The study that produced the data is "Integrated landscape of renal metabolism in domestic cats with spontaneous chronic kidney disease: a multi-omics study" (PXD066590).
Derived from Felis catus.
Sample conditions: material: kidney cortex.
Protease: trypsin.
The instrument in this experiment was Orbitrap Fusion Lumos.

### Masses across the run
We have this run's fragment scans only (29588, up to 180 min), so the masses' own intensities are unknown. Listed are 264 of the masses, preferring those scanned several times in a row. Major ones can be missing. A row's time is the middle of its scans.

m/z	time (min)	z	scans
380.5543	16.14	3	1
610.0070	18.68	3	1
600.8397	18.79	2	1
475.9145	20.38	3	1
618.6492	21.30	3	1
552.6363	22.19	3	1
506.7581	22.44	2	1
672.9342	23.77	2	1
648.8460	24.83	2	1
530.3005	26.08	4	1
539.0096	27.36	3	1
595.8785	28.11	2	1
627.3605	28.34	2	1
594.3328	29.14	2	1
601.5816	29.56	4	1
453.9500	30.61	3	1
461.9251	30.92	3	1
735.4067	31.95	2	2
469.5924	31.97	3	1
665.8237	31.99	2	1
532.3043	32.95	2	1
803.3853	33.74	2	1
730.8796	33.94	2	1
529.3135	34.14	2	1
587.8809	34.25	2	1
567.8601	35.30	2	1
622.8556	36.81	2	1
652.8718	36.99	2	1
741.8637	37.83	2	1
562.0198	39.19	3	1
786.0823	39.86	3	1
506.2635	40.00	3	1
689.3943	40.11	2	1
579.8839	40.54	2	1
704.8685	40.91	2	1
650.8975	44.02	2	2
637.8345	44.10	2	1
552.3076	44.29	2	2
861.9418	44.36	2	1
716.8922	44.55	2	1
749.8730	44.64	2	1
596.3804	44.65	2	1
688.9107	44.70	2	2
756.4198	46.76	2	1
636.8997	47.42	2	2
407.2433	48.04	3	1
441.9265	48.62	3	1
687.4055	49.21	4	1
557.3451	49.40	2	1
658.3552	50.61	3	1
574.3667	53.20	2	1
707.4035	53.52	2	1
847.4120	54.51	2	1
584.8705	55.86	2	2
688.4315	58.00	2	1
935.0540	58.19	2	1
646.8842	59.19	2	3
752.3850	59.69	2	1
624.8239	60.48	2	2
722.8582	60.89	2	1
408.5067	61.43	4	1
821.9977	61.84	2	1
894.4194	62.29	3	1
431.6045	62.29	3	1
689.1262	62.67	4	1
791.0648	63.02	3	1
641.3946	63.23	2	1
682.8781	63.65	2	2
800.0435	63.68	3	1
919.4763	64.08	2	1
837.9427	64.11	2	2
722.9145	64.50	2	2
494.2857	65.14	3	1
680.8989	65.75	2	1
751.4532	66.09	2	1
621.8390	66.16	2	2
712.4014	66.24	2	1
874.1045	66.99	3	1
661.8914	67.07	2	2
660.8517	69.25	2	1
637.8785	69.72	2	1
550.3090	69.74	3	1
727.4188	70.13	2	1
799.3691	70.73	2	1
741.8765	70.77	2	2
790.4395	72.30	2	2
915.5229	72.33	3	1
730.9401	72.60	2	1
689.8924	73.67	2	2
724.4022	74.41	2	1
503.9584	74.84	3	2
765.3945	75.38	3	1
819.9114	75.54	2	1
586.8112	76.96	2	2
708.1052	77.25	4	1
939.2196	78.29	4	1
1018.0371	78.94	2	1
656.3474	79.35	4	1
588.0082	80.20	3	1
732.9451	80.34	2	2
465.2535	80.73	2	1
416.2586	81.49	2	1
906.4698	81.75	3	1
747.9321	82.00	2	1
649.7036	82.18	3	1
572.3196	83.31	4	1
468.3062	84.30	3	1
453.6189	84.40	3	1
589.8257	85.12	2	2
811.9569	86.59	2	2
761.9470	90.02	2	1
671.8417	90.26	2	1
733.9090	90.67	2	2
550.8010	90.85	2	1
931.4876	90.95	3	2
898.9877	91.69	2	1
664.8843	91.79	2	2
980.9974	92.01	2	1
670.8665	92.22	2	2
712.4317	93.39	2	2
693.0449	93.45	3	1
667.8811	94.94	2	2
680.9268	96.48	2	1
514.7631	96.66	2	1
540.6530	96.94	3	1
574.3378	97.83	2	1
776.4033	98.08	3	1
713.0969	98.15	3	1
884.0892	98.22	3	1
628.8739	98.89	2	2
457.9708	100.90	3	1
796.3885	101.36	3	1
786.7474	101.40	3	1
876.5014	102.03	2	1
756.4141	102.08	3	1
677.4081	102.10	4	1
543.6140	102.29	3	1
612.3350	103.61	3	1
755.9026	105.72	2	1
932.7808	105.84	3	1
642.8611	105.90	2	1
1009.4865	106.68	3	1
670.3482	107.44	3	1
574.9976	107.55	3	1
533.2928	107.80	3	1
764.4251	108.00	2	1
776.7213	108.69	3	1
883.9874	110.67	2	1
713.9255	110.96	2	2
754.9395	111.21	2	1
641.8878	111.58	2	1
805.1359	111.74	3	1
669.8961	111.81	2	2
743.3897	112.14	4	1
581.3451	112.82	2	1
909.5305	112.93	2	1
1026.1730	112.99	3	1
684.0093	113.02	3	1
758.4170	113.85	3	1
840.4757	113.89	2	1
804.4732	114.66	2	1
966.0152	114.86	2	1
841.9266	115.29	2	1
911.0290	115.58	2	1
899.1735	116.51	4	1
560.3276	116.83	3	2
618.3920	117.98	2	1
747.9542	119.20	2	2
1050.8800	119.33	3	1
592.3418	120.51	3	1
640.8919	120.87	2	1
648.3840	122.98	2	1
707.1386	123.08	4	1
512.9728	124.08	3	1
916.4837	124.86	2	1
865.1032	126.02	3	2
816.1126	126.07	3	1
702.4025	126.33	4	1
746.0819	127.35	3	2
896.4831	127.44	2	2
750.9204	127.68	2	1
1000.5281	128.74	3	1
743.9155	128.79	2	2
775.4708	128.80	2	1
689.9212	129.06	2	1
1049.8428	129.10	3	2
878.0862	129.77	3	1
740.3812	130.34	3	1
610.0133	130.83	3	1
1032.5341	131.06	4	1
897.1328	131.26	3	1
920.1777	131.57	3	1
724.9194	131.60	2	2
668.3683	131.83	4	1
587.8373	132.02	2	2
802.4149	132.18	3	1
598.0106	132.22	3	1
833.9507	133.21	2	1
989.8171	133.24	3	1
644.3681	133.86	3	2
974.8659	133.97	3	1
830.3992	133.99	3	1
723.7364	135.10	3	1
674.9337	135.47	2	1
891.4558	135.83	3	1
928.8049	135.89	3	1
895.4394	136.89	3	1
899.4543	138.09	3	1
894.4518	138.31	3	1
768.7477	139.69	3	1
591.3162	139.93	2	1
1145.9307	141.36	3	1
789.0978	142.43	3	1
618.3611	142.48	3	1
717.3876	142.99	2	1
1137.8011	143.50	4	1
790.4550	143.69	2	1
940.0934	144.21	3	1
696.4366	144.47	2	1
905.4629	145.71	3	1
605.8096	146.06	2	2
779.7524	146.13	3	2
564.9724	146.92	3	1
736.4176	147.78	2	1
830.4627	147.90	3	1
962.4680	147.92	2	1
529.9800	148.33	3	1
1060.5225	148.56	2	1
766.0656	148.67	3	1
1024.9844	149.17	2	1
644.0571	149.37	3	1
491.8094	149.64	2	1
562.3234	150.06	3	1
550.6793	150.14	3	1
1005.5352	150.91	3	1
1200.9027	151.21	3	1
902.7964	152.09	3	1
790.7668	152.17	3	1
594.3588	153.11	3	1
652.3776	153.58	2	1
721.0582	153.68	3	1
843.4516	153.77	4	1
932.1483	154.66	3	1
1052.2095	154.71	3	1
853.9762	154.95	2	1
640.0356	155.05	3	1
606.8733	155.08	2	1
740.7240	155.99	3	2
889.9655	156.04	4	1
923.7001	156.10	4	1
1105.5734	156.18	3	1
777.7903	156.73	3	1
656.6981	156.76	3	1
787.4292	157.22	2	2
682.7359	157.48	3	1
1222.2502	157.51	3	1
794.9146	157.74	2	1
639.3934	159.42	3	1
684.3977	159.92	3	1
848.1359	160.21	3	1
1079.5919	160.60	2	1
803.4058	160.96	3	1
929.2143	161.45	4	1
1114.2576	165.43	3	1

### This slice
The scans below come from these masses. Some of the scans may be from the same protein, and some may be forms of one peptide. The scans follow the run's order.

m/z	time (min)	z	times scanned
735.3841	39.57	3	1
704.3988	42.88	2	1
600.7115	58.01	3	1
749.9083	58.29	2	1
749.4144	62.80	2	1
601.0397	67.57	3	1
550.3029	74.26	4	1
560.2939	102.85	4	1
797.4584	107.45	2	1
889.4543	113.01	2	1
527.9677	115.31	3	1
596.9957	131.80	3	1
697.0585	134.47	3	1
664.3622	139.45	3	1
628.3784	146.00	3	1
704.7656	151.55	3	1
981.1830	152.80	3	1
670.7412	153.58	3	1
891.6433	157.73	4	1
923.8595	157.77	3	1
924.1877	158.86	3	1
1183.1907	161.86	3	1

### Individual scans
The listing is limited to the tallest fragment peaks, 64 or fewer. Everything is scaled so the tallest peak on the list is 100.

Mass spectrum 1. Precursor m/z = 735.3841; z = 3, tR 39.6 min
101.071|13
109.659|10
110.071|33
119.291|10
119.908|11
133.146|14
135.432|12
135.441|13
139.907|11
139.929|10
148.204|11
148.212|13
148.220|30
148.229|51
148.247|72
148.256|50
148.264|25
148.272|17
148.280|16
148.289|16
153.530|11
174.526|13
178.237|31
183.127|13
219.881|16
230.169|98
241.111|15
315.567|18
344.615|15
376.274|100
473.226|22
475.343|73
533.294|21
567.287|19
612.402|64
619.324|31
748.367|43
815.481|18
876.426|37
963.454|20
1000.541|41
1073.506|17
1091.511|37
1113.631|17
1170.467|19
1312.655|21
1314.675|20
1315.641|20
What each peak is:
376.274,y(1) +K(+229.16)
475.343,y(2) +V
612.402,y(3) +H
1000.541,y(7)
1113.631,y(8) +L
619.324,b(4)
748.367,b(5) +E
876.426,b(6) +Q
963.454,b(7) +S
1091.511,b(8) +Q
1073.506,b(8)-H2O
1315.641,b(11)-NH3
101.071,Q immonium
110.071,H immonium
230.169,whole tag
Interpretation: (+229.16)-SNTSEQSQLGAEMHVK(+229.16) (0.99)

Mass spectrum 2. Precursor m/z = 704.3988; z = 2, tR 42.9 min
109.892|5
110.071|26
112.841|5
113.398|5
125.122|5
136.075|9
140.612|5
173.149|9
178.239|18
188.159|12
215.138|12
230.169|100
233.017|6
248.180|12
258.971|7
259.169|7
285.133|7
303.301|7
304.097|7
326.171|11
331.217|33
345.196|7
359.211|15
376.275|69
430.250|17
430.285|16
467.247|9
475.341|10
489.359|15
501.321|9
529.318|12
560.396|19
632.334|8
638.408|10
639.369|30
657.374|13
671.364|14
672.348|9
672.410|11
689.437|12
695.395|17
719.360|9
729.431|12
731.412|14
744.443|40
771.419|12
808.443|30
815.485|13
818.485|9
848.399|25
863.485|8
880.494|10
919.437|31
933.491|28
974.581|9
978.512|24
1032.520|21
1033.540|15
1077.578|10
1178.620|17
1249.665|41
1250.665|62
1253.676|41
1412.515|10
What each peak is:
376.275,y(1) +K(+229.16)
489.359,y(2) +L
560.396,y(3) +A
689.437,y(4) +E
818.485,y(5) +E
978.512,y(6) +C(+57.02)
1077.578,y(7) +V
331.217,b(1) +(+229.16)-T
430.285,b(2) +V
719.360,b(4) +C(+57.02)E
848.399,b(5) +E
919.437,b(6) +A
1032.520,b(7) +L
672.410,y(4)-NH3
695.395,precursor-H2O²⁺
230.169,whole tag
Interpretation: (+229.16)-TVC(+57.02)EEALK(+229.16) (0.99)

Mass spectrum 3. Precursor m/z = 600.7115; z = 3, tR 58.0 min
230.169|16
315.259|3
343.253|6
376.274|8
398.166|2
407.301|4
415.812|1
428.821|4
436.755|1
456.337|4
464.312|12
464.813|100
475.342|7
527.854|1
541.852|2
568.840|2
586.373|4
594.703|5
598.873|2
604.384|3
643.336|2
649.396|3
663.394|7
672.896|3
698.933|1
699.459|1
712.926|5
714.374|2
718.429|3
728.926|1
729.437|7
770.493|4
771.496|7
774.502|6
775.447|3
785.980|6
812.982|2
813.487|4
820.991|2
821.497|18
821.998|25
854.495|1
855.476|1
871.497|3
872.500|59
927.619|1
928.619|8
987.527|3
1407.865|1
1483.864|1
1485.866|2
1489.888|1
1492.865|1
What each peak is:
376.274,y(1) +K(+229.16)
475.342,y(2) +V
604.384,y(3) +E
718.429,y(4) +N
775.447,y(5) +G
872.500,y(6) +P
436.755,y(6)²⁺
987.527,y(7) +D
672.896,y(8)²⁺ +K(+229.16)
729.437,y(9)²⁺ +L
343.253,b(1) +(+229.16)-L
456.337,b(2) +L
407.301,b(3)²⁺ +K(+229.16)
928.619,b(4) +D
464.813,b(4)²⁺
541.852,b(6)²⁺ +PG
598.873,b(7)²⁺ +N
663.394,b(8)²⁺ +E
712.926,b(9)²⁺ +V
586.373,y(3)-H2O
854.495,y(6)-H2O
855.476,y(6)-NH3
315.259,a(1)
594.703,precursor-H2O³⁺
398.166,internal-PGNE
230.169,whole tag
Interpretation: (+229.16)-LLK(+229.16)DPGNEVK(+229.16) (0.99)

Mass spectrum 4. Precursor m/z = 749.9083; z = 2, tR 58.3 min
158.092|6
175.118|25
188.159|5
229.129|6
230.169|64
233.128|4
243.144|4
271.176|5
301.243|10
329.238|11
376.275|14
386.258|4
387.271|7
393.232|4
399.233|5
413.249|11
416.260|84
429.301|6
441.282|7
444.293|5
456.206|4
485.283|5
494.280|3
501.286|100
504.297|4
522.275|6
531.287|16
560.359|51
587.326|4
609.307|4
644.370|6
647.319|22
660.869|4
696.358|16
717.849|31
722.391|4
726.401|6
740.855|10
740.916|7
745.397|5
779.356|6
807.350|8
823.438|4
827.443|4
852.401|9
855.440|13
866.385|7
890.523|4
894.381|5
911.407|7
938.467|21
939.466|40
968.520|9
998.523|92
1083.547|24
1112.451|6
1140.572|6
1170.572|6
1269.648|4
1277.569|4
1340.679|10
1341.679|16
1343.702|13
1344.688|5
What each peak is:
175.118,y(1) +R
416.260,y(4) +GIA
531.287,y(5) +N(+0.98)
644.370,y(6) +L
998.523,y(9) +PQE
1170.572,y(11) +GD
329.238,b(1) +(+229.16)-V
386.258,b(2) +G
501.286,b(3) +D
726.401,b(5) +PQ
855.440,b(6) +E
968.520,b(7) +L
1083.547,b(8) +N(+0.98)
1140.572,b(9) +G
158.092,y(1)-NH3
229.129,y(2)-NH3
399.233,y(4)-NH3
301.243,a(1)
827.443,a(6)
230.169,whole tag
Interpretation: (+229.16)-VGDPQELN(+0.98)GIAR (0.99)

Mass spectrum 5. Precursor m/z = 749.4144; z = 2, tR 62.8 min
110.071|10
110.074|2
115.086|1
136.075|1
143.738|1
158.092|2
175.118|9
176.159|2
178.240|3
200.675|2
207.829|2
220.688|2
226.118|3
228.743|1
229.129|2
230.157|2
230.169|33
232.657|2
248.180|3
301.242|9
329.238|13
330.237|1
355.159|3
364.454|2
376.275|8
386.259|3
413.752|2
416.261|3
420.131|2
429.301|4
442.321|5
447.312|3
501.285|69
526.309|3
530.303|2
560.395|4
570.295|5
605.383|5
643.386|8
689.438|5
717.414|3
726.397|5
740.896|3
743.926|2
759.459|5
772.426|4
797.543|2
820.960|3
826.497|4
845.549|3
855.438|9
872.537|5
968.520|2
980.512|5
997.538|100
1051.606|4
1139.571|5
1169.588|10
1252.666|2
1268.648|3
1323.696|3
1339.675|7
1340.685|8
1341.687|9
Relative to scan 4, the neutral mass is about 0.99 Da lighter. The peaks in common include that scan's b(1), b(2), b(3), b(5), b(6), b(7), y(1) and y(4). Moved by the same mass: scan 4's y(5) to 530.303, y(6) to 643.386, y(9) to 997.538, y(11) to 1169.588.
What each peak is:
175.118,y(1) +R
416.261,y(4) +GIA
530.303,y(5) +N
643.386,y(6) +L
772.426,y(7) +E
997.538,y(9) +PQ
1169.588,y(11) +GD
329.238,b(1) +(+229.16)-V
386.259,b(2) +G
501.285,b(3) +D
726.397,b(5) +PQ
855.438,b(6) +E
968.520,b(7) +L
1252.666,b(10) +NGI
1323.696,b(11) +A
158.092,y(1)-NH3
229.129,y(2)-NH3
980.512,y(9)-NH3
301.242,a(1)
740.896,precursor-NH3²⁺
226.118,internal-PQ
355.159,internal-PQE
230.169,whole tag
Interpretation: (+229.16)-VGDPQELNGIAR (0.99)

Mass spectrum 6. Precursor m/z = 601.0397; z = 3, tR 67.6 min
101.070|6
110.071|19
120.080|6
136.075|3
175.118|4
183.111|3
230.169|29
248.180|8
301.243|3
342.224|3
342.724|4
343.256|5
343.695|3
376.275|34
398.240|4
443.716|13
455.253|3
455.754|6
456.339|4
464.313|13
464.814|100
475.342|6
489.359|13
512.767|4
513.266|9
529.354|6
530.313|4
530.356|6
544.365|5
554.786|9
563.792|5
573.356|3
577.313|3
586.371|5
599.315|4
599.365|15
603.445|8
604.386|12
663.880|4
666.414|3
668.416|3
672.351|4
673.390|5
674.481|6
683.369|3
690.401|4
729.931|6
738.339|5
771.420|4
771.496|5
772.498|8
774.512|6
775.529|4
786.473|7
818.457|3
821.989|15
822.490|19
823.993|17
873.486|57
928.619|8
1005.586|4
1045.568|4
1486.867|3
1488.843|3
Relative to scan 3, the neutral mass is about 0.98 Da heavier. The peaks in common include that scan's b(1), b(2), b(4), b(4)²⁺, y(1), y(2) and y(3). Shifted by that mass, divided by the ion's charge: that scan's b(7)²⁺ to 599.365, b(8)²⁺ to 663.880, y(6) to 873.486, y(8)²⁺ to 673.390, y(9)²⁺ to 729.931.
What each peak is:
376.275,y(1) +K(+229.16)
475.342,y(2) +V
604.386,y(3) +E
873.486,y(6) +PGN(+0.98)
673.390,y(8)²⁺ +K(+229.16)D
729.931,y(9)²⁺ +L
343.256,b(1) +(+229.16)-L
456.339,b(2) +L
928.619,b(4) +K(+229.16)D
464.814,b(4)²⁺
599.365,b(7)²⁺ +PGN(+0.98)
663.880,b(8)²⁺ +E
586.371,y(3)-H2O
230.169,whole tag
Interpretation: (+229.16)-LLK(+229.16)DPGN(+0.98)EVK(+229.16) (0.98)

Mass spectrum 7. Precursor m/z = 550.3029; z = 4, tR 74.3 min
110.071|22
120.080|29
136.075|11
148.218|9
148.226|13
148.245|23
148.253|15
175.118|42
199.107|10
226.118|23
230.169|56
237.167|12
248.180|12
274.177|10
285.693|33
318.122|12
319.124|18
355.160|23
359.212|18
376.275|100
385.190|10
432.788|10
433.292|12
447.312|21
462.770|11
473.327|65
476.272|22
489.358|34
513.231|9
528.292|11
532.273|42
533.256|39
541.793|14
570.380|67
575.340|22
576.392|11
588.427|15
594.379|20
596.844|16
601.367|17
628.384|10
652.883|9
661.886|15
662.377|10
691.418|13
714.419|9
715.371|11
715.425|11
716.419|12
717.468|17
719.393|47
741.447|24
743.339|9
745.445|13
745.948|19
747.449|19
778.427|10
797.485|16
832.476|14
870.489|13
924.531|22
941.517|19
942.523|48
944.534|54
What each peak is:
376.275,y(1) +K(+229.16)
473.327,y(2) +P
237.167,y(2)²⁺
570.380,y(3) +P
285.693,y(3)²⁺
924.531,y(6) +PQE
462.770,y(6)²⁺
476.272,b(2) +(+229.16)-M(+15.99)V
575.340,b(3) +V
662.377,b(4) +S
719.393,b(5) +G
832.476,b(6) +L
355.160,internal-PQE
230.169,whole tag
Interpretation: (+229.16)-M(+15.99)VVSGLDGAQAPQEPPK(+229.16) (0.99)

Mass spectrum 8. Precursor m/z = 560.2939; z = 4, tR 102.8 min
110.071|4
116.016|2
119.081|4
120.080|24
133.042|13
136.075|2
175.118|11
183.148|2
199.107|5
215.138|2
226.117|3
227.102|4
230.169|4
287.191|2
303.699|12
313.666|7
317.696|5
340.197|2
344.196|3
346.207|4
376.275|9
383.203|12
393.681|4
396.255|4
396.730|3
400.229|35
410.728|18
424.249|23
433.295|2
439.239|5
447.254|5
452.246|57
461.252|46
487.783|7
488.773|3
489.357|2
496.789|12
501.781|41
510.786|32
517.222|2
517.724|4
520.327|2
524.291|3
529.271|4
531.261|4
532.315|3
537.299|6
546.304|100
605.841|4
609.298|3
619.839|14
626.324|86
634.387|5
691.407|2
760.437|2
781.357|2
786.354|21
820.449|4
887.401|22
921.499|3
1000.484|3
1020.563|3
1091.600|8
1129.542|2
What each peak is:
175.118,y(1) +R
400.229,y(3) +PQ
529.271,y(4) +E
626.324,y(5) +P
313.666,y(5)²⁺
786.354,y(6) +C(+57.02)
393.681,y(6)²⁺
887.401,y(7) +T
1000.484,y(8) +L
287.191,b(1) +(+229.16)-G
424.249,b(2) +H
634.387,b(4) +PL
317.696,b(4)²⁺
691.407,b(5) +G
346.207,b(5)²⁺
820.449,b(6) +E
410.728,b(6)²⁺
921.499,b(7) +T
461.252,b(7)²⁺
1020.563,b(8) +V
510.786,b(8)²⁺
1091.600,b(9) +A
546.304,b(9)²⁺
619.839,b(10)²⁺ +F
383.203,y(3)-NH3
609.298,y(5)-NH3
1129.542,y(9)-H2O
452.246,b(7)-H2O²⁺
501.781,b(8)-H2O²⁺
537.299,b(9)-H2O²⁺
396.255,a(2)
199.107,internal-PE-CO
215.138,internal-LT
226.117,internal-PQ
227.102,internal-PE
110.071,H immonium
120.080,F immonium
133.042,C(cam) immonium
230.169,whole tag
Interpretation: (+229.16)-GHPLGETVAFLTC(+57.02)PEPQR (0.99)

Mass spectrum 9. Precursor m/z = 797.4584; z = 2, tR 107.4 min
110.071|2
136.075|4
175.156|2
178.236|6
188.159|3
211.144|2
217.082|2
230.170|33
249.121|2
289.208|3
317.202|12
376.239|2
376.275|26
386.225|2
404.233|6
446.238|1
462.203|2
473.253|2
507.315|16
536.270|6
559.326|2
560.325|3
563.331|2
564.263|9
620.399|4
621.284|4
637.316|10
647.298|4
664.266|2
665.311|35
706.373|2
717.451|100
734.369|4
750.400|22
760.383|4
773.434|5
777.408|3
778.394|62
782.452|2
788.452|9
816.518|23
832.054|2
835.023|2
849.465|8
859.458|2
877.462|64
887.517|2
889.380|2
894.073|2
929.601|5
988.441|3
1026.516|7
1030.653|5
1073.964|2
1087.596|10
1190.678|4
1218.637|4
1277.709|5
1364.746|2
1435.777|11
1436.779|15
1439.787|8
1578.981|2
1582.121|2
What each peak is:
376.275,y(1) +K(+229.16)
507.315,y(2) +M
620.399,y(3) +L
717.451,y(4) +P
816.518,y(5) +V
929.601,y(6) +I
1030.653,y(7) +T
1190.678,y(8) +C(+57.02)
1277.709,y(9) +S
317.202,b(1) +(+229.16)-S
404.233,b(2) +S
564.263,b(3) +C(+57.02)
665.311,b(4) +T
778.394,b(5) +I
877.462,b(6) +V
1087.596,b(8) +PL
1218.637,b(9) +M
386.225,b(2)-H2O
647.298,b(4)-H2O
760.383,b(5)-H2O
859.458,b(6)-H2O
289.208,a(1)
376.239,a(2)
536.270,a(3)
637.316,a(4)
750.400,a(5)
849.465,a(6)
788.452,precursor-H2O²⁺
211.144,internal-PL
462.203,internal-SC(+57.02)TI
230.170,whole tag
Interpretation: (+229.16)-SSC(+57.02)TIVPLMK(+229.16) (0.99)

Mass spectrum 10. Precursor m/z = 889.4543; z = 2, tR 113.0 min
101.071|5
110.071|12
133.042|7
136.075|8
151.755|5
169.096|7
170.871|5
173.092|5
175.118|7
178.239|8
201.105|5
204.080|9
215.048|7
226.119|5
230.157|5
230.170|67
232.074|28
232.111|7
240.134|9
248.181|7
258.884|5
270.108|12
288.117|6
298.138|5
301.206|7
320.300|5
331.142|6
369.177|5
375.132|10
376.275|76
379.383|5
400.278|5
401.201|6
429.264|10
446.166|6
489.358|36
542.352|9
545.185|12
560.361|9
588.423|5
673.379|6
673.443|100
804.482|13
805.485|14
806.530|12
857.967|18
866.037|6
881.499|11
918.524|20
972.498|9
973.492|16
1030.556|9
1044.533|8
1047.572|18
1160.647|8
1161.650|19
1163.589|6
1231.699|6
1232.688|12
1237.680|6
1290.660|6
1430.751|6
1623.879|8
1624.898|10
What each peak is:
376.275,y(1) +K(+229.16)
489.358,y(2) +L
673.443,y(4) +PS
804.482,y(5) +M
918.524,y(6) +N
1047.572,y(7) +E
1160.647,y(8) +L
1231.699,y(9) +A
232.074,b(2) +AC(+57.02)
331.142,b(3) +V
446.166,b(4) +D
204.080,a(2)
173.092,internal-TA
270.108,internal-DTA-H2O
288.117,internal-DTA
375.132,internal-C(+57.02)VD
401.201,internal-DTAL
133.042,C(cam) immonium
230.170,whole tag
805.485,y(5)+i
Interpretation: AC(+57.02)VDTALENMPSLK(+229.16) (0.99)

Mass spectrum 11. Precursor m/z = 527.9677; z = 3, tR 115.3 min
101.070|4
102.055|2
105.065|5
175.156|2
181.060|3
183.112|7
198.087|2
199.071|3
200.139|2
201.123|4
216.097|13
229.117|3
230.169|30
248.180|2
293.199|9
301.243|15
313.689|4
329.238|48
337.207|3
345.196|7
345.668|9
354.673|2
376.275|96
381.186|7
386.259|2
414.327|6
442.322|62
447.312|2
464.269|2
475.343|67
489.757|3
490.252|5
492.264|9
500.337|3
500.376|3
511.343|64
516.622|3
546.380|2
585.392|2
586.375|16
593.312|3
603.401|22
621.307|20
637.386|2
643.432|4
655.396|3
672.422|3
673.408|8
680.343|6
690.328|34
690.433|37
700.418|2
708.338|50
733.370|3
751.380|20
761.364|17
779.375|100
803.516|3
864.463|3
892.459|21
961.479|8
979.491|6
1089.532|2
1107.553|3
What each peak is:
376.275,y(1) +K(+229.16)
475.343,y(2) +V
603.401,y(3) +Q
690.433,y(4) +S
803.516,y(5) +L
345.196,b(1) +(+229.16)-D
492.264,b(2) +F
621.307,b(3) +E
708.338,b(4) +S
779.375,b(5) +A
892.459,b(6) +L
979.491,b(7) +S
1107.553,b(8) +Q
585.392,y(3)-H2O
586.375,y(3)-NH3
672.422,y(4)-H2O
673.408,y(4)-NH3
337.207,y(4)-NH3²⁺
690.328,b(4)-H2O
761.364,b(5)-H2O
961.479,b(7)-H2O
1089.532,b(8)-H2O
464.269,a(2)
593.312,a(3)
680.343,a(4)
751.380,a(5)
864.463,a(6)
183.112,internal-LS-H2O
198.087,internal-SQ-H2O
201.123,internal-LS
216.097,internal-SQ
101.070,Q immonium
102.055,E immonium
230.169,whole tag
Interpretation: (+229.16)-DFESALSQVK(+229.16) (0.99)

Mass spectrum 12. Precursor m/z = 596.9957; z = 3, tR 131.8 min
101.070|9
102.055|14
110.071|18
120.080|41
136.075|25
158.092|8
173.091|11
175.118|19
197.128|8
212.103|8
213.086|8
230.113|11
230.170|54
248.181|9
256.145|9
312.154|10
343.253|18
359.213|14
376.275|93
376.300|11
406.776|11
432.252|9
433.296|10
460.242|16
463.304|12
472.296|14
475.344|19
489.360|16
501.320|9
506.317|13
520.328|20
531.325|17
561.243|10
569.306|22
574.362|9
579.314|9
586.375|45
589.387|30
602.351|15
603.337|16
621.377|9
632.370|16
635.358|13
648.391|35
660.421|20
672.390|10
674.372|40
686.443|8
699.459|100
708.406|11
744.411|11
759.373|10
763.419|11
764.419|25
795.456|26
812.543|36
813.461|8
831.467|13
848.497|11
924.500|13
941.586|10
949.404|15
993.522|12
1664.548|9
What each peak is:
175.118,y(1) +R
432.252,y(4) +VTG
531.325,y(5) +V
632.370,y(6) +T
831.467,y(8) +AQ
359.213,b(1) +(+229.16)-E
472.296,b(2) +I
603.337,b(3) +M
674.372,b(4) +A
158.092,y(1)-NH3
813.461,y(8)-H2O
101.070,Q immonium
102.055,E immonium
230.170,whole tag
Interpretation: (+229.16)-EIMAPWAQTVVTGR at M+1 (0.90)

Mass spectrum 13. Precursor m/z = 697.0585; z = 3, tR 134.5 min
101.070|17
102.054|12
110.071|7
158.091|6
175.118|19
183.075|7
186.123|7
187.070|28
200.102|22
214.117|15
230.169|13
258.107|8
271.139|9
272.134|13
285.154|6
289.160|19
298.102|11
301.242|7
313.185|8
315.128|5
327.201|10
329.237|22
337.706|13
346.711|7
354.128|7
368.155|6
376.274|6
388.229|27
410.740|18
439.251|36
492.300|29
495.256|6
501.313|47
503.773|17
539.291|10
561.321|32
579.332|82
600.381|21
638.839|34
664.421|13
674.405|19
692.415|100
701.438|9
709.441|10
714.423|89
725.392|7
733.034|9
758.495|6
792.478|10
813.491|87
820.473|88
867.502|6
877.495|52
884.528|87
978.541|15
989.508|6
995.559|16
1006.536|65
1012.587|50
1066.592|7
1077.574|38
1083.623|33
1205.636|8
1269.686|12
What each peak is:
175.118,y(1) +R
289.160,y(2) +N
388.229,y(3) +V
501.313,y(4) +L
600.381,y(5) +V
714.423,y(6) +N
813.491,y(7) +V
884.528,y(8) +A
1012.587,y(9) +Q
1083.623,y(10) +A
1269.686,y(12) +GE
329.237,b(1) +(+229.16)-V
492.300,b(2) +Y
579.332,b(3) +S
692.415,b(4) +L
820.473,b(5) +Q
877.495,b(6) +G
1006.536,b(7) +E
1077.574,b(8) +A
1205.636,b(9) +Q
158.091,y(1)-NH3
272.134,y(2)-NH3
867.502,y(8)-NH3
995.559,y(9)-NH3
1066.592,y(10)-NH3
561.321,b(3)-H2O
674.405,b(4)-H2O
989.508,b(7)-NH3
301.242,a(1)
664.421,a(4)
792.478,a(5)
978.541,a(7)
186.123,internal-VN-CO
187.070,internal-GE
200.102,internal-AQ
214.117,internal-VN
258.107,internal-GEA
271.139,internal-AQA
285.154,internal-AVN
313.185,internal-VNV
315.128,internal-QGE
327.201,internal-NVL
101.070,Q immonium
102.054,E immonium
230.169,whole tag
Interpretation: (+229.16)-VYSLQGEAQAVNVLVNR (0.99)

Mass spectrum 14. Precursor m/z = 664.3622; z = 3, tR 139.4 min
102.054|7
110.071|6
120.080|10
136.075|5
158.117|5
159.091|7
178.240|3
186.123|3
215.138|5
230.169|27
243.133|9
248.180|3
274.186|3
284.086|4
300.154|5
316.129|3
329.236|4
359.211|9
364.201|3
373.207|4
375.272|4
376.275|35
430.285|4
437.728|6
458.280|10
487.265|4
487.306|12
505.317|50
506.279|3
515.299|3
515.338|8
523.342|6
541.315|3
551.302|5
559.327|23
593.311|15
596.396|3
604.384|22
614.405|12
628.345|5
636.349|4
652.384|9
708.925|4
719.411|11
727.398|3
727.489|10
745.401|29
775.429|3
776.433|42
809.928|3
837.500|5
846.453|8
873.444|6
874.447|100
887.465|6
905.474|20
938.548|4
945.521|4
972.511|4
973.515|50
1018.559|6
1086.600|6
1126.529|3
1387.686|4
What each peak is:
376.275,y(1) +K(+229.16)
505.317,y(2) +E
604.384,y(3) +V
719.411,y(4) +D
776.433,y(5) +G
905.474,y(6) +E
1018.559,y(7) +L
359.211,b(1) +(+229.16)-E
458.280,b(2) +V
559.327,b(3) +T
745.401,b(4) +W
874.447,b(5) +E
973.515,b(6) +V
1086.600,b(7) +L
1387.686,b(10) +EGD
487.306,y(2)-H2O
887.465,y(6)-H2O
541.315,b(3)-H2O
727.398,b(4)-H2O
430.285,a(2)
846.453,a(5)
945.521,a(6)
215.138,internal-LE-CO
243.133,internal-LE
300.154,internal-LEG
316.129,internal-WE
102.054,E immonium
159.091,W immonium
230.169,whole tag
Interpretation: (+229.16)-EVTWEVLEGDVEK(+229.16) (0.99)

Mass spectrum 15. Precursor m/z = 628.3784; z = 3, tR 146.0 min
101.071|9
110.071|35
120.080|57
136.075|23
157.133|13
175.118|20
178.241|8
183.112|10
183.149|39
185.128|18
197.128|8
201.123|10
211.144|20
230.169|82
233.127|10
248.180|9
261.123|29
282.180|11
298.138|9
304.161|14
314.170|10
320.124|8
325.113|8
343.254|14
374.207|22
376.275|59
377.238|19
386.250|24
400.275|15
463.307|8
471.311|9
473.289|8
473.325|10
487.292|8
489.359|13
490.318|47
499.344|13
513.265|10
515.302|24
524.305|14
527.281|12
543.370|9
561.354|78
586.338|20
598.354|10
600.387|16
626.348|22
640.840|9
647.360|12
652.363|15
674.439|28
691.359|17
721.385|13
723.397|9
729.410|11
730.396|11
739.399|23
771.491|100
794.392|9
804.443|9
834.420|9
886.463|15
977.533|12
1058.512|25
What each peak is:
376.275,y(1) +K(+229.16)
490.318,y(2) +N
561.354,y(3) +A
674.439,y(4) +L
771.491,y(5) +P
386.250,y(5)²⁺
185.128,b(2) +IA
314.170,b(3) +E
527.281,b(6) +VGG
626.348,b(7) +V
723.397,b(8) +P
886.463,b(9) +Y
473.289,y(2)-NH3
157.133,a(2)
598.354,a(7)
282.180,internal-PLA
374.207,internal-PYL
487.292,internal-PYLL
136.075,Y immonium
230.169,whole tag
Interpretation: IAEVGGVPYLLPLANK(+229.16) (0.99)

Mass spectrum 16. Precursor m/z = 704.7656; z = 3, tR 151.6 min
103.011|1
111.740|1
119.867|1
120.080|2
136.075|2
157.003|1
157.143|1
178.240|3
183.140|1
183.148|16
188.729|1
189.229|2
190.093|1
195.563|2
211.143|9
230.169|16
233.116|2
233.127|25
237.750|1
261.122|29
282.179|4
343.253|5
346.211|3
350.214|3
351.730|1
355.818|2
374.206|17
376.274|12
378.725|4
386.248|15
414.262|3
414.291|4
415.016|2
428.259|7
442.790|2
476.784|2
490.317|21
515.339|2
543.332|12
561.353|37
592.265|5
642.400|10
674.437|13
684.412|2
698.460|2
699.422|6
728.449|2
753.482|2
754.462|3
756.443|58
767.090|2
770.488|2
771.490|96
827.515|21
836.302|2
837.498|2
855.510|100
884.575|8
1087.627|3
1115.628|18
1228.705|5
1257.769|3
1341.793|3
Compared with scan 15, the neutral mass is about 229.16 Da heavier. Shared peaks include scan 15's y(1), y(2), y(3), y(4), y(5) and y(5)²⁺. Shifted by that mass: scan 15's b(2) to 414.291, b(3) to 543.332, b(6) to 756.443, b(7) to 855.510, b(9) to 1115.628.
What each peak is:
376.274,y(1) +K(+229.16)
490.317,y(2) +N
561.353,y(3) +A
674.437,y(4) +L
771.490,y(5) +P
386.248,y(5)²⁺
884.575,y(6) +L
442.790,y(6)²⁺
1257.769,y(9) +PYL
343.253,b(1) +(+229.16)-I
414.291,b(2) +A
543.332,b(3) +E
642.400,b(4) +V
699.422,b(5) +G
756.443,b(6) +G
855.510,b(7) +V
1115.628,b(9) +PY
1228.705,b(10) +L
1341.793,b(11) +L
754.462,y(5)-NH3
837.498,b(7)-H2O
515.339,a(3)
728.449,a(6)
827.515,a(7)
1087.627,a(9)
183.148,internal-LP-CO
211.143,internal-LP
233.127,internal-PY-CO
261.122,internal-PY
282.179,internal-PLA
374.206,internal-PYL
136.075,Y immonium
230.169,whole tag
Interpretation: (+229.16)-IAEVGGVPYLLPLANK(+229.16) (0.99)

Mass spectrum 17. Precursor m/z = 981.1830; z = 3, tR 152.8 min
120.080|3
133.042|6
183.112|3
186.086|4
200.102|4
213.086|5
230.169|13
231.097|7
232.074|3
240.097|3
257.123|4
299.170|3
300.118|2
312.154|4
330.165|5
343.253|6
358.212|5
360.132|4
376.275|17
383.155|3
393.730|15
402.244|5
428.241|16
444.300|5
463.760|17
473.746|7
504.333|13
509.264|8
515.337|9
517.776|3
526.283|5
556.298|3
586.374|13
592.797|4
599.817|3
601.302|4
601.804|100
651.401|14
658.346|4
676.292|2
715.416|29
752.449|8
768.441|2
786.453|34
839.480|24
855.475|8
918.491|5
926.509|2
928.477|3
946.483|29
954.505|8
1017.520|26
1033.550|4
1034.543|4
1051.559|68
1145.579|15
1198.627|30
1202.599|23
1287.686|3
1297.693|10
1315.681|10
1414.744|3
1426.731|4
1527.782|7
What each peak is:
376.275,y(1) +K(+229.16)
504.333,y(2) +Q
651.401,y(3) +F
752.449,y(4) +T
839.480,y(5) +S
954.505,y(6) +D
1051.559,y(7) +P
526.283,y(7)²⁺
1198.627,y(8) +F
599.817,y(8)²⁺
1297.693,y(9) +V
1426.731,y(10) +E
1527.782,y(11) +T
343.253,b(1) +(+229.16)-I
444.300,b(2) +T
515.337,b(3) +A
586.374,b(4) +A
715.416,b(5) +E
786.453,b(6) +A
946.483,b(7) +C(+57.02)
1017.520,b(8) +A
1145.579,b(9) +Q
1202.599,b(10) +G
1315.681,b(11) +L
1414.744,b(12) +V
1033.550,y(7)-H2O
768.441,b(6)-H2O
928.477,b(7)-H2O
918.491,a(7)
1287.686,a(11)
186.086,internal-QG
200.102,internal-AQ
213.086,internal-PD
231.097,internal-TE
232.074,internal-AC(+57.02)
257.123,internal-AQG
299.170,internal-QGL
300.118,internal-PDS
312.154,internal-VTE-H2O
330.165,internal-VTE
360.132,internal-C(+57.02)AQ
676.292,internal-PDSTFQ
120.080,F immonium
133.042,C(cam) immonium
230.169,whole tag
Interpretation: (+229.16)-ITAAEAC(+57.02)AQGLVTEVFPDSTFQK(+229.16) (0.99)

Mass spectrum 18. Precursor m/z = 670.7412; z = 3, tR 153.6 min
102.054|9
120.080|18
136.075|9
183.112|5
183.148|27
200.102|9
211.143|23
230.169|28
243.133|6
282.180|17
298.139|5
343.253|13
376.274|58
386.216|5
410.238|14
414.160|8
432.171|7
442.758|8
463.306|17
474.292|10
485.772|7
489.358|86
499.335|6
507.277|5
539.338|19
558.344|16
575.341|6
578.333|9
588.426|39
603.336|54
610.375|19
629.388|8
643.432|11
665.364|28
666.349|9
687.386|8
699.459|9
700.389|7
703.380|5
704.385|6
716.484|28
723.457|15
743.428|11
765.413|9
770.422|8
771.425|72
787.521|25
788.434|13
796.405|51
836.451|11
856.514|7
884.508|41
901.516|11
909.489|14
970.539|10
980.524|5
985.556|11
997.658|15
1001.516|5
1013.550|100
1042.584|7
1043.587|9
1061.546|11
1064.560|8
What each peak is:
376.274,y(1) +K(+229.16)
489.358,y(2) +L
588.426,y(3) +V
716.484,y(4) +Q
787.521,y(5) +A
997.658,y(7) +PL
499.335,y(7)²⁺
343.253,b(1) +(+229.16)-L
474.292,b(2) +M
603.336,b(3) +E
700.389,b(4) +P
771.425,b(5) +A
884.508,b(6) +L
1013.550,b(7) +E
699.459,y(4)-NH3
575.341,a(3)
743.428,a(5)
856.514,a(6)
985.556,a(7)
183.148,internal-PL-CO
200.102,internal-AQ
211.143,internal-PL
243.133,internal-LE
282.180,internal-PAL
298.139,internal-EPA
410.238,internal-PLAQ
102.054,E immonium
230.169,whole tag
Interpretation: (+229.16)-LMEPALEPLAQVLK(+229.16) (0.99)

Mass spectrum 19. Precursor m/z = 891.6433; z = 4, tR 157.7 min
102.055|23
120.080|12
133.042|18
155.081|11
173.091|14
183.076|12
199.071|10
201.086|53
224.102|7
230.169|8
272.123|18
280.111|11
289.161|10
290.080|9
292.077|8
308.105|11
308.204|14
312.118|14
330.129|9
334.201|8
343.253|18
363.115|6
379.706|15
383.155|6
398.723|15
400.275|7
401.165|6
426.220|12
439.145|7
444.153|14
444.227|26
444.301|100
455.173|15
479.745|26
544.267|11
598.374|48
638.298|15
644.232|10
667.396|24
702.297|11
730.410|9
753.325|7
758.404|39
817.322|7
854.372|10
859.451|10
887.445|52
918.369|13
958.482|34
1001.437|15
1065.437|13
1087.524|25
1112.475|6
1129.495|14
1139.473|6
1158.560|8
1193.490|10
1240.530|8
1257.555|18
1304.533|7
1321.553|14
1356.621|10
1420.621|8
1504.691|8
What each peak is:
289.161,y(2) +NR
426.220,y(3) +H
702.297,y(5) +M(+15.99)E
817.322,y(6) +D
918.369,y(7) +T
1065.437,y(8) +F
1193.490,y(9) +Q
1321.553,y(10) +Q
1420.621,y(11) +V
343.253,b(1) +(+229.16)-L
444.301,b(2) +T
598.374,b(4) +PG
758.404,b(5) +C(+57.02)
887.445,b(6) +E
958.482,b(7) +A
1087.524,b(8) +E
1158.560,b(9) +A
638.298,y(5)-CH4SO
753.325,y(6)-CH4SO
854.372,y(7)-CH4SO
1001.437,y(8)-CH4SO
1129.495,y(9)-CH4SO
1257.555,y(10)-CH4SO
1304.533,y(10)-NH3
1356.621,y(11)-CH4SO
730.410,a(5)
859.451,a(6)
155.081,internal-PG
173.091,internal-EA-CO
183.076,internal-EA-H2O
201.086,internal-EA
272.123,internal-AEA
280.111,internal-C(+57.02)F-CO
290.080,internal-C(+57.02)E
292.077,internal-MC(+57.02)
308.105,internal-C(+57.02)F
312.118,internal-EAE-H2O
330.129,internal-EAE
363.115,internal-AMC(+57.02)
401.165,internal-EAEA
439.145,internal-MC(+57.02)F
444.153,internal-PGC(+57.02)E
455.173,internal-C(+57.02)FF
644.232,internal-PGC(+57.02)EAE
102.055,E immonium
120.080,F immonium
133.042,C(cam) immonium
230.169,whole tag
Interpretation: (+229.16)-LTPGC(+57.02)EAEAEAEAMC(+57.02)FFVQQFTDM(+15.99)EHNR (0.99)

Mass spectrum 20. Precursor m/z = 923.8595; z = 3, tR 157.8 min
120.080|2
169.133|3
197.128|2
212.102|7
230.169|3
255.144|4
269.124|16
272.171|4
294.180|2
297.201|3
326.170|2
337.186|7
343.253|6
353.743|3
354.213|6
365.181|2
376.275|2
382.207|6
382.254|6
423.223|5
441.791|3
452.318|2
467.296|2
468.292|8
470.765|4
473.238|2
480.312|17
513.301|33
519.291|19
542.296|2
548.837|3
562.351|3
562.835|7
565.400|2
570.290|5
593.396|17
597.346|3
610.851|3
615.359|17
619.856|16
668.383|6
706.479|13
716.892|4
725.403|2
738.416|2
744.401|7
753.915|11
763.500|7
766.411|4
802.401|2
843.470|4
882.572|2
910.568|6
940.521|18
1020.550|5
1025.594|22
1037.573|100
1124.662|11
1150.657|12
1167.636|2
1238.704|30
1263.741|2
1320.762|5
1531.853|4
What each peak is:
272.171,y(2) +PR
468.292,y(4) +PV
615.359,y(5) +F
744.401,y(6) +E
843.470,y(7) +V
940.521,y(8) +P
470.765,y(8)²⁺
1037.573,y(9) +P
519.291,y(9)²⁺
1150.657,y(10) +L
1263.741,y(11) +L
1320.762,y(12) +G
1531.853,y(14) +PN
343.253,b(1) +(+229.16)-L
480.312,b(2) +H
593.396,b(3) +L
297.201,b(3)²⁺
706.479,b(4) +L
353.743,b(4)²⁺
763.500,b(5) +G
382.254,b(5)²⁺
910.568,b(6) +F
1025.594,b(7) +D
513.301,b(7)²⁺
1124.662,b(8) +V
562.835,b(8)²⁺
1238.704,b(9) +N
619.856,b(9)²⁺
668.383,b(10)²⁺ +P
725.403,b(11)²⁺ +N
753.915,b(12)²⁺ +G
255.144,y(2)-NH3
354.213,y(3)-NH3
1020.550,y(9)-NH3
610.851,b(9)-H2O²⁺
716.892,b(11)-NH3²⁺
452.318,a(2)
565.400,a(3)
882.572,a(6)
169.133,internal-PV-CO
197.128,internal-PV
212.102,internal-NP
269.124,internal-PNG
294.180,internal-PPV
326.170,internal-PVE
382.207,internal-PNGL
423.223,internal-PPVE
473.238,internal-PVEF
570.290,internal-PPVEF
120.080,F immonium
230.169,whole tag
Interpretation: (+229.16)-LHLLGFDVNPNGLLPPVEFPVPR (0.99)

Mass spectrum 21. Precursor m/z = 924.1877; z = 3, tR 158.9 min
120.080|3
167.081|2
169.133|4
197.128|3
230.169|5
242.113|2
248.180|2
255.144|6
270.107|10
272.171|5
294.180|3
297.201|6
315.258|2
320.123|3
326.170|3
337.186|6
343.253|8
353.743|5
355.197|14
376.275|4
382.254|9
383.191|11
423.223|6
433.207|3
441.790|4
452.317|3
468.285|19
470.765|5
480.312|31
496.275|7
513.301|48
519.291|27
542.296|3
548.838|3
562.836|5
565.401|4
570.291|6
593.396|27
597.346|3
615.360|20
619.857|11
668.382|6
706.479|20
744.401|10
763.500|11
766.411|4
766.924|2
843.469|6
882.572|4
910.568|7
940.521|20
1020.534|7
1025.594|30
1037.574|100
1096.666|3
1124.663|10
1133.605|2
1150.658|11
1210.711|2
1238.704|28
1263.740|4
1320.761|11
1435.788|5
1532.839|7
Compared with scan 20, this peptide measures about 0.98 Da heavier. The peaks in common include that scan's y(7), y(8), y(8)²⁺, y(9), y(9)²⁺, y(10), y(11) and y(12). Moved by the same mass: scan 20's y(14) to 1532.839.
What each peak is:
272.171,y(2) +PR
615.360,y(5) +FPV
744.401,y(6) +E
843.469,y(7) +V
940.521,y(8) +P
470.765,y(8)²⁺
1037.574,y(9) +P
519.291,y(9)²⁺
1150.658,y(10) +L
1263.740,y(11) +L
1320.761,y(12) +G
1435.788,y(13) +N(+0.98)
1532.839,y(14) +P
766.924,y(14)²⁺
343.253,b(1) +(+229.16)-L
480.312,b(2) +H
593.396,b(3) +L
297.201,b(3)²⁺
706.479,b(4) +L
353.743,b(4)²⁺
763.500,b(5) +G
382.254,b(5)²⁺
910.568,b(6) +F
1025.594,b(7) +D
513.301,b(7)²⁺
1124.663,b(8) +V
562.836,b(8)²⁺
1238.704,b(9) +N
619.857,b(9)²⁺
668.382,b(10)²⁺ +P
255.144,y(2)-NH3
315.258,a(1)
452.317,a(2)
565.401,a(3)
882.572,a(6)
1096.666,a(8)
1210.711,a(9)
169.133,internal-PV-CO
197.128,internal-PV
270.107,internal-PN(+0.98)G
294.180,internal-PPV
320.123,internal-GFD
326.170,internal-PVE
383.191,internal-PN(+0.98)GL
423.223,internal-PPVE
433.207,internal-LGFD
496.275,internal-PN(+0.98)GLL
570.291,internal-PPVEF
120.080,F immonium
230.169,whole tag
Interpretation: (+229.16)-LHLLGFDVNPN(+0.98)GLLPPVEFPVPR (0.99)

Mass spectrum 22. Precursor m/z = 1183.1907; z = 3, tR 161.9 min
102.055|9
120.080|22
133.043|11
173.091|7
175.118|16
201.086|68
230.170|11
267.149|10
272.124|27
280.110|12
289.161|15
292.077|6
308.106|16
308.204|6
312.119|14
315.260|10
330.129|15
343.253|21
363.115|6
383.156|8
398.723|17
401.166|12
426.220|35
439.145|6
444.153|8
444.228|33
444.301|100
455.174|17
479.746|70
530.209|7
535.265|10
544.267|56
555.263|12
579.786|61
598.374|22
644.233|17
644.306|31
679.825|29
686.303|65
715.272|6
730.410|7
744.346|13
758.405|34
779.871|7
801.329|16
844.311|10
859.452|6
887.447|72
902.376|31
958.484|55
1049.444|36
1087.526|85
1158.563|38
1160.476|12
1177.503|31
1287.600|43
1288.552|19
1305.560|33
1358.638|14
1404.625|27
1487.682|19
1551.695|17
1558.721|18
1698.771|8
Compared with scan 19, the neutral mass is about 15.99 Da lighter. The peaks in common include that scan's b(4), b(5), b(6), b(7), b(8), b(9), y(2) and y(3). Moved by the same mass: scan 19's y(5) to 686.303, y(6) to 801.329, y(7) to 902.376, y(8) to 1049.444, y(9) to 1177.503.
What each peak is:
175.118,y(1) +R
289.161,y(2) +N
426.220,y(3) +H
555.263,y(4) +E
686.303,y(5) +M
801.329,y(6) +D
401.166,y(6)²⁺
902.376,y(7) +T
1049.444,y(8) +F
1177.503,y(9) +Q
1305.560,y(10) +Q
1404.625,y(11) +V
1551.695,y(12) +F
1698.771,y(13) +F
343.253,b(1) +(+229.16)-L
444.301,b(2) +T
598.374,b(4) +PG
758.405,b(5) +C(+57.02)
887.447,b(6) +E
958.484,b(7) +A
1087.526,b(8) +E
1158.563,b(9) +A
1287.600,b(10) +E
1358.638,b(11) +A
1487.682,b(12) +E
1558.721,b(13) +A
1160.476,y(9)-NH3
315.260,a(1)
730.410,a(5)
859.452,a(6)
173.091,internal-EA-CO
201.086,internal-EA
272.124,internal-AEA
280.110,internal-C(+57.02)F-CO
292.077,internal-MC(+57.02)
308.106,internal-C(+57.02)F
312.119,internal-EAE-H2O
330.129,internal-EAE
363.115,internal-AMC(+57.02)
439.145,internal-MC(+57.02)F
444.153,internal-PGC(+57.02)E
455.174,internal-C(+57.02)FF
644.233,internal-PGC(+57.02)EAE
102.055,E immonium
120.080,F immonium
133.043,C(cam) immonium
230.170,whole tag
Interpretation: (+229.16)-LTPGC(+57.02)EAEAEAEAMC(+57.02)FFVQQFTDMEHNR (0.99)

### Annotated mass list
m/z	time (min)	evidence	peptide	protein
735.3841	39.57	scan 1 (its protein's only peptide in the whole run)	(+229.16)-SNTSEQSQLGAEMHVK(+229.16)	CGNL1 (rests on one peptide)
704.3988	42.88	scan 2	(+229.16)-TVC(+57.02)EEALK(+229.16)	CLYBL
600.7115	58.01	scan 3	(+229.16)-LLK(+229.16)DPGNEVK(+229.16)	ECI2
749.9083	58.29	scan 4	(+229.16)-VGDPQELN(+0.98)GIAR	FASN
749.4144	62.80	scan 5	(+229.16)-VGDPQELNGIAR	FASN
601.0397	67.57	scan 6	(+229.16)-LLK(+229.16)DPGN(+0.98)EVK(+229.16)	ECI2
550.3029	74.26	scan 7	(+229.16)-M(+15.99)VVSGLDGAQAPQEPPK(+229.16)	FASN
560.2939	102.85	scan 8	(+229.16)-GHPLGETVAFLTC(+57.02)PEPQR	FASN
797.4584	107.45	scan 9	(+229.16)-SSC(+57.02)TIVPLMK(+229.16)	FASN
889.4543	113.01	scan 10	AC(+57.02)VDTALENMPSLK(+229.16)	FASN
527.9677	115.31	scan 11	(+229.16)-DFESALSQVK(+229.16)	ECI2
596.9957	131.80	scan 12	(+229.16)-EIMAPWAQTVVTGR at M+1	ACACB
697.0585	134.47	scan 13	(+229.16)-VYSLQGEAQAVNVLVNR	FASN
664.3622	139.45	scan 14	(+229.16)-EVTWEVLEGDVEK(+229.16)	SSB
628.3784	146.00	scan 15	IAEVGGVPYLLPLANK(+229.16)	CD1H11orf54
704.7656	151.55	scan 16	(+229.16)-IAEVGGVPYLLPLANK(+229.16)	CD1H11orf54
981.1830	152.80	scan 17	(+229.16)-ITAAEAC(+57.02)AQGLVTEVFPDSTFQK(+229.16)	ECI2
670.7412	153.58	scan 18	(+229.16)-LMEPALEPLAQVLK(+229.16)	MCAT
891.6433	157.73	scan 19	(+229.16)-LTPGC(+57.02)EAEAEAEAMC(+57.02)FFVQQFTDM(+15.99)EHNR	FASN
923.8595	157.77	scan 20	(+229.16)-LHLLGFDVNPNGLLPPVEFPVPR	FASN
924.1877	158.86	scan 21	(+229.16)-LHLLGFDVNPN(+0.98)GLLPPVEFPVPR	FASN
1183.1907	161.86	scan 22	(+229.16)-LTPGC(+57.02)EAEAEAEAMC(+57.02)FFVQQFTDMEHNR	FASN

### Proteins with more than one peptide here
- Scans 3, 6, 11 and 17: 3 peptides of Enoyl-CoA delta isomerase 2 (ECI2, A0ABI8A1W1). These scans cover residues 38-57 and 301-323 of its 389 residues.
- Scans 4, 5, 7, 8, 9, 10, 13, 19, 20, 21 and 22: 8 peptides of Fatty acid synthase (FASN, A0ABI7YDG3). These scans cover residues 452-463, 930-939, 956-978, 1221-1237, 1314-1330, 1381-1394, 1505-1522 and 2512-2539 of its 2668 residues.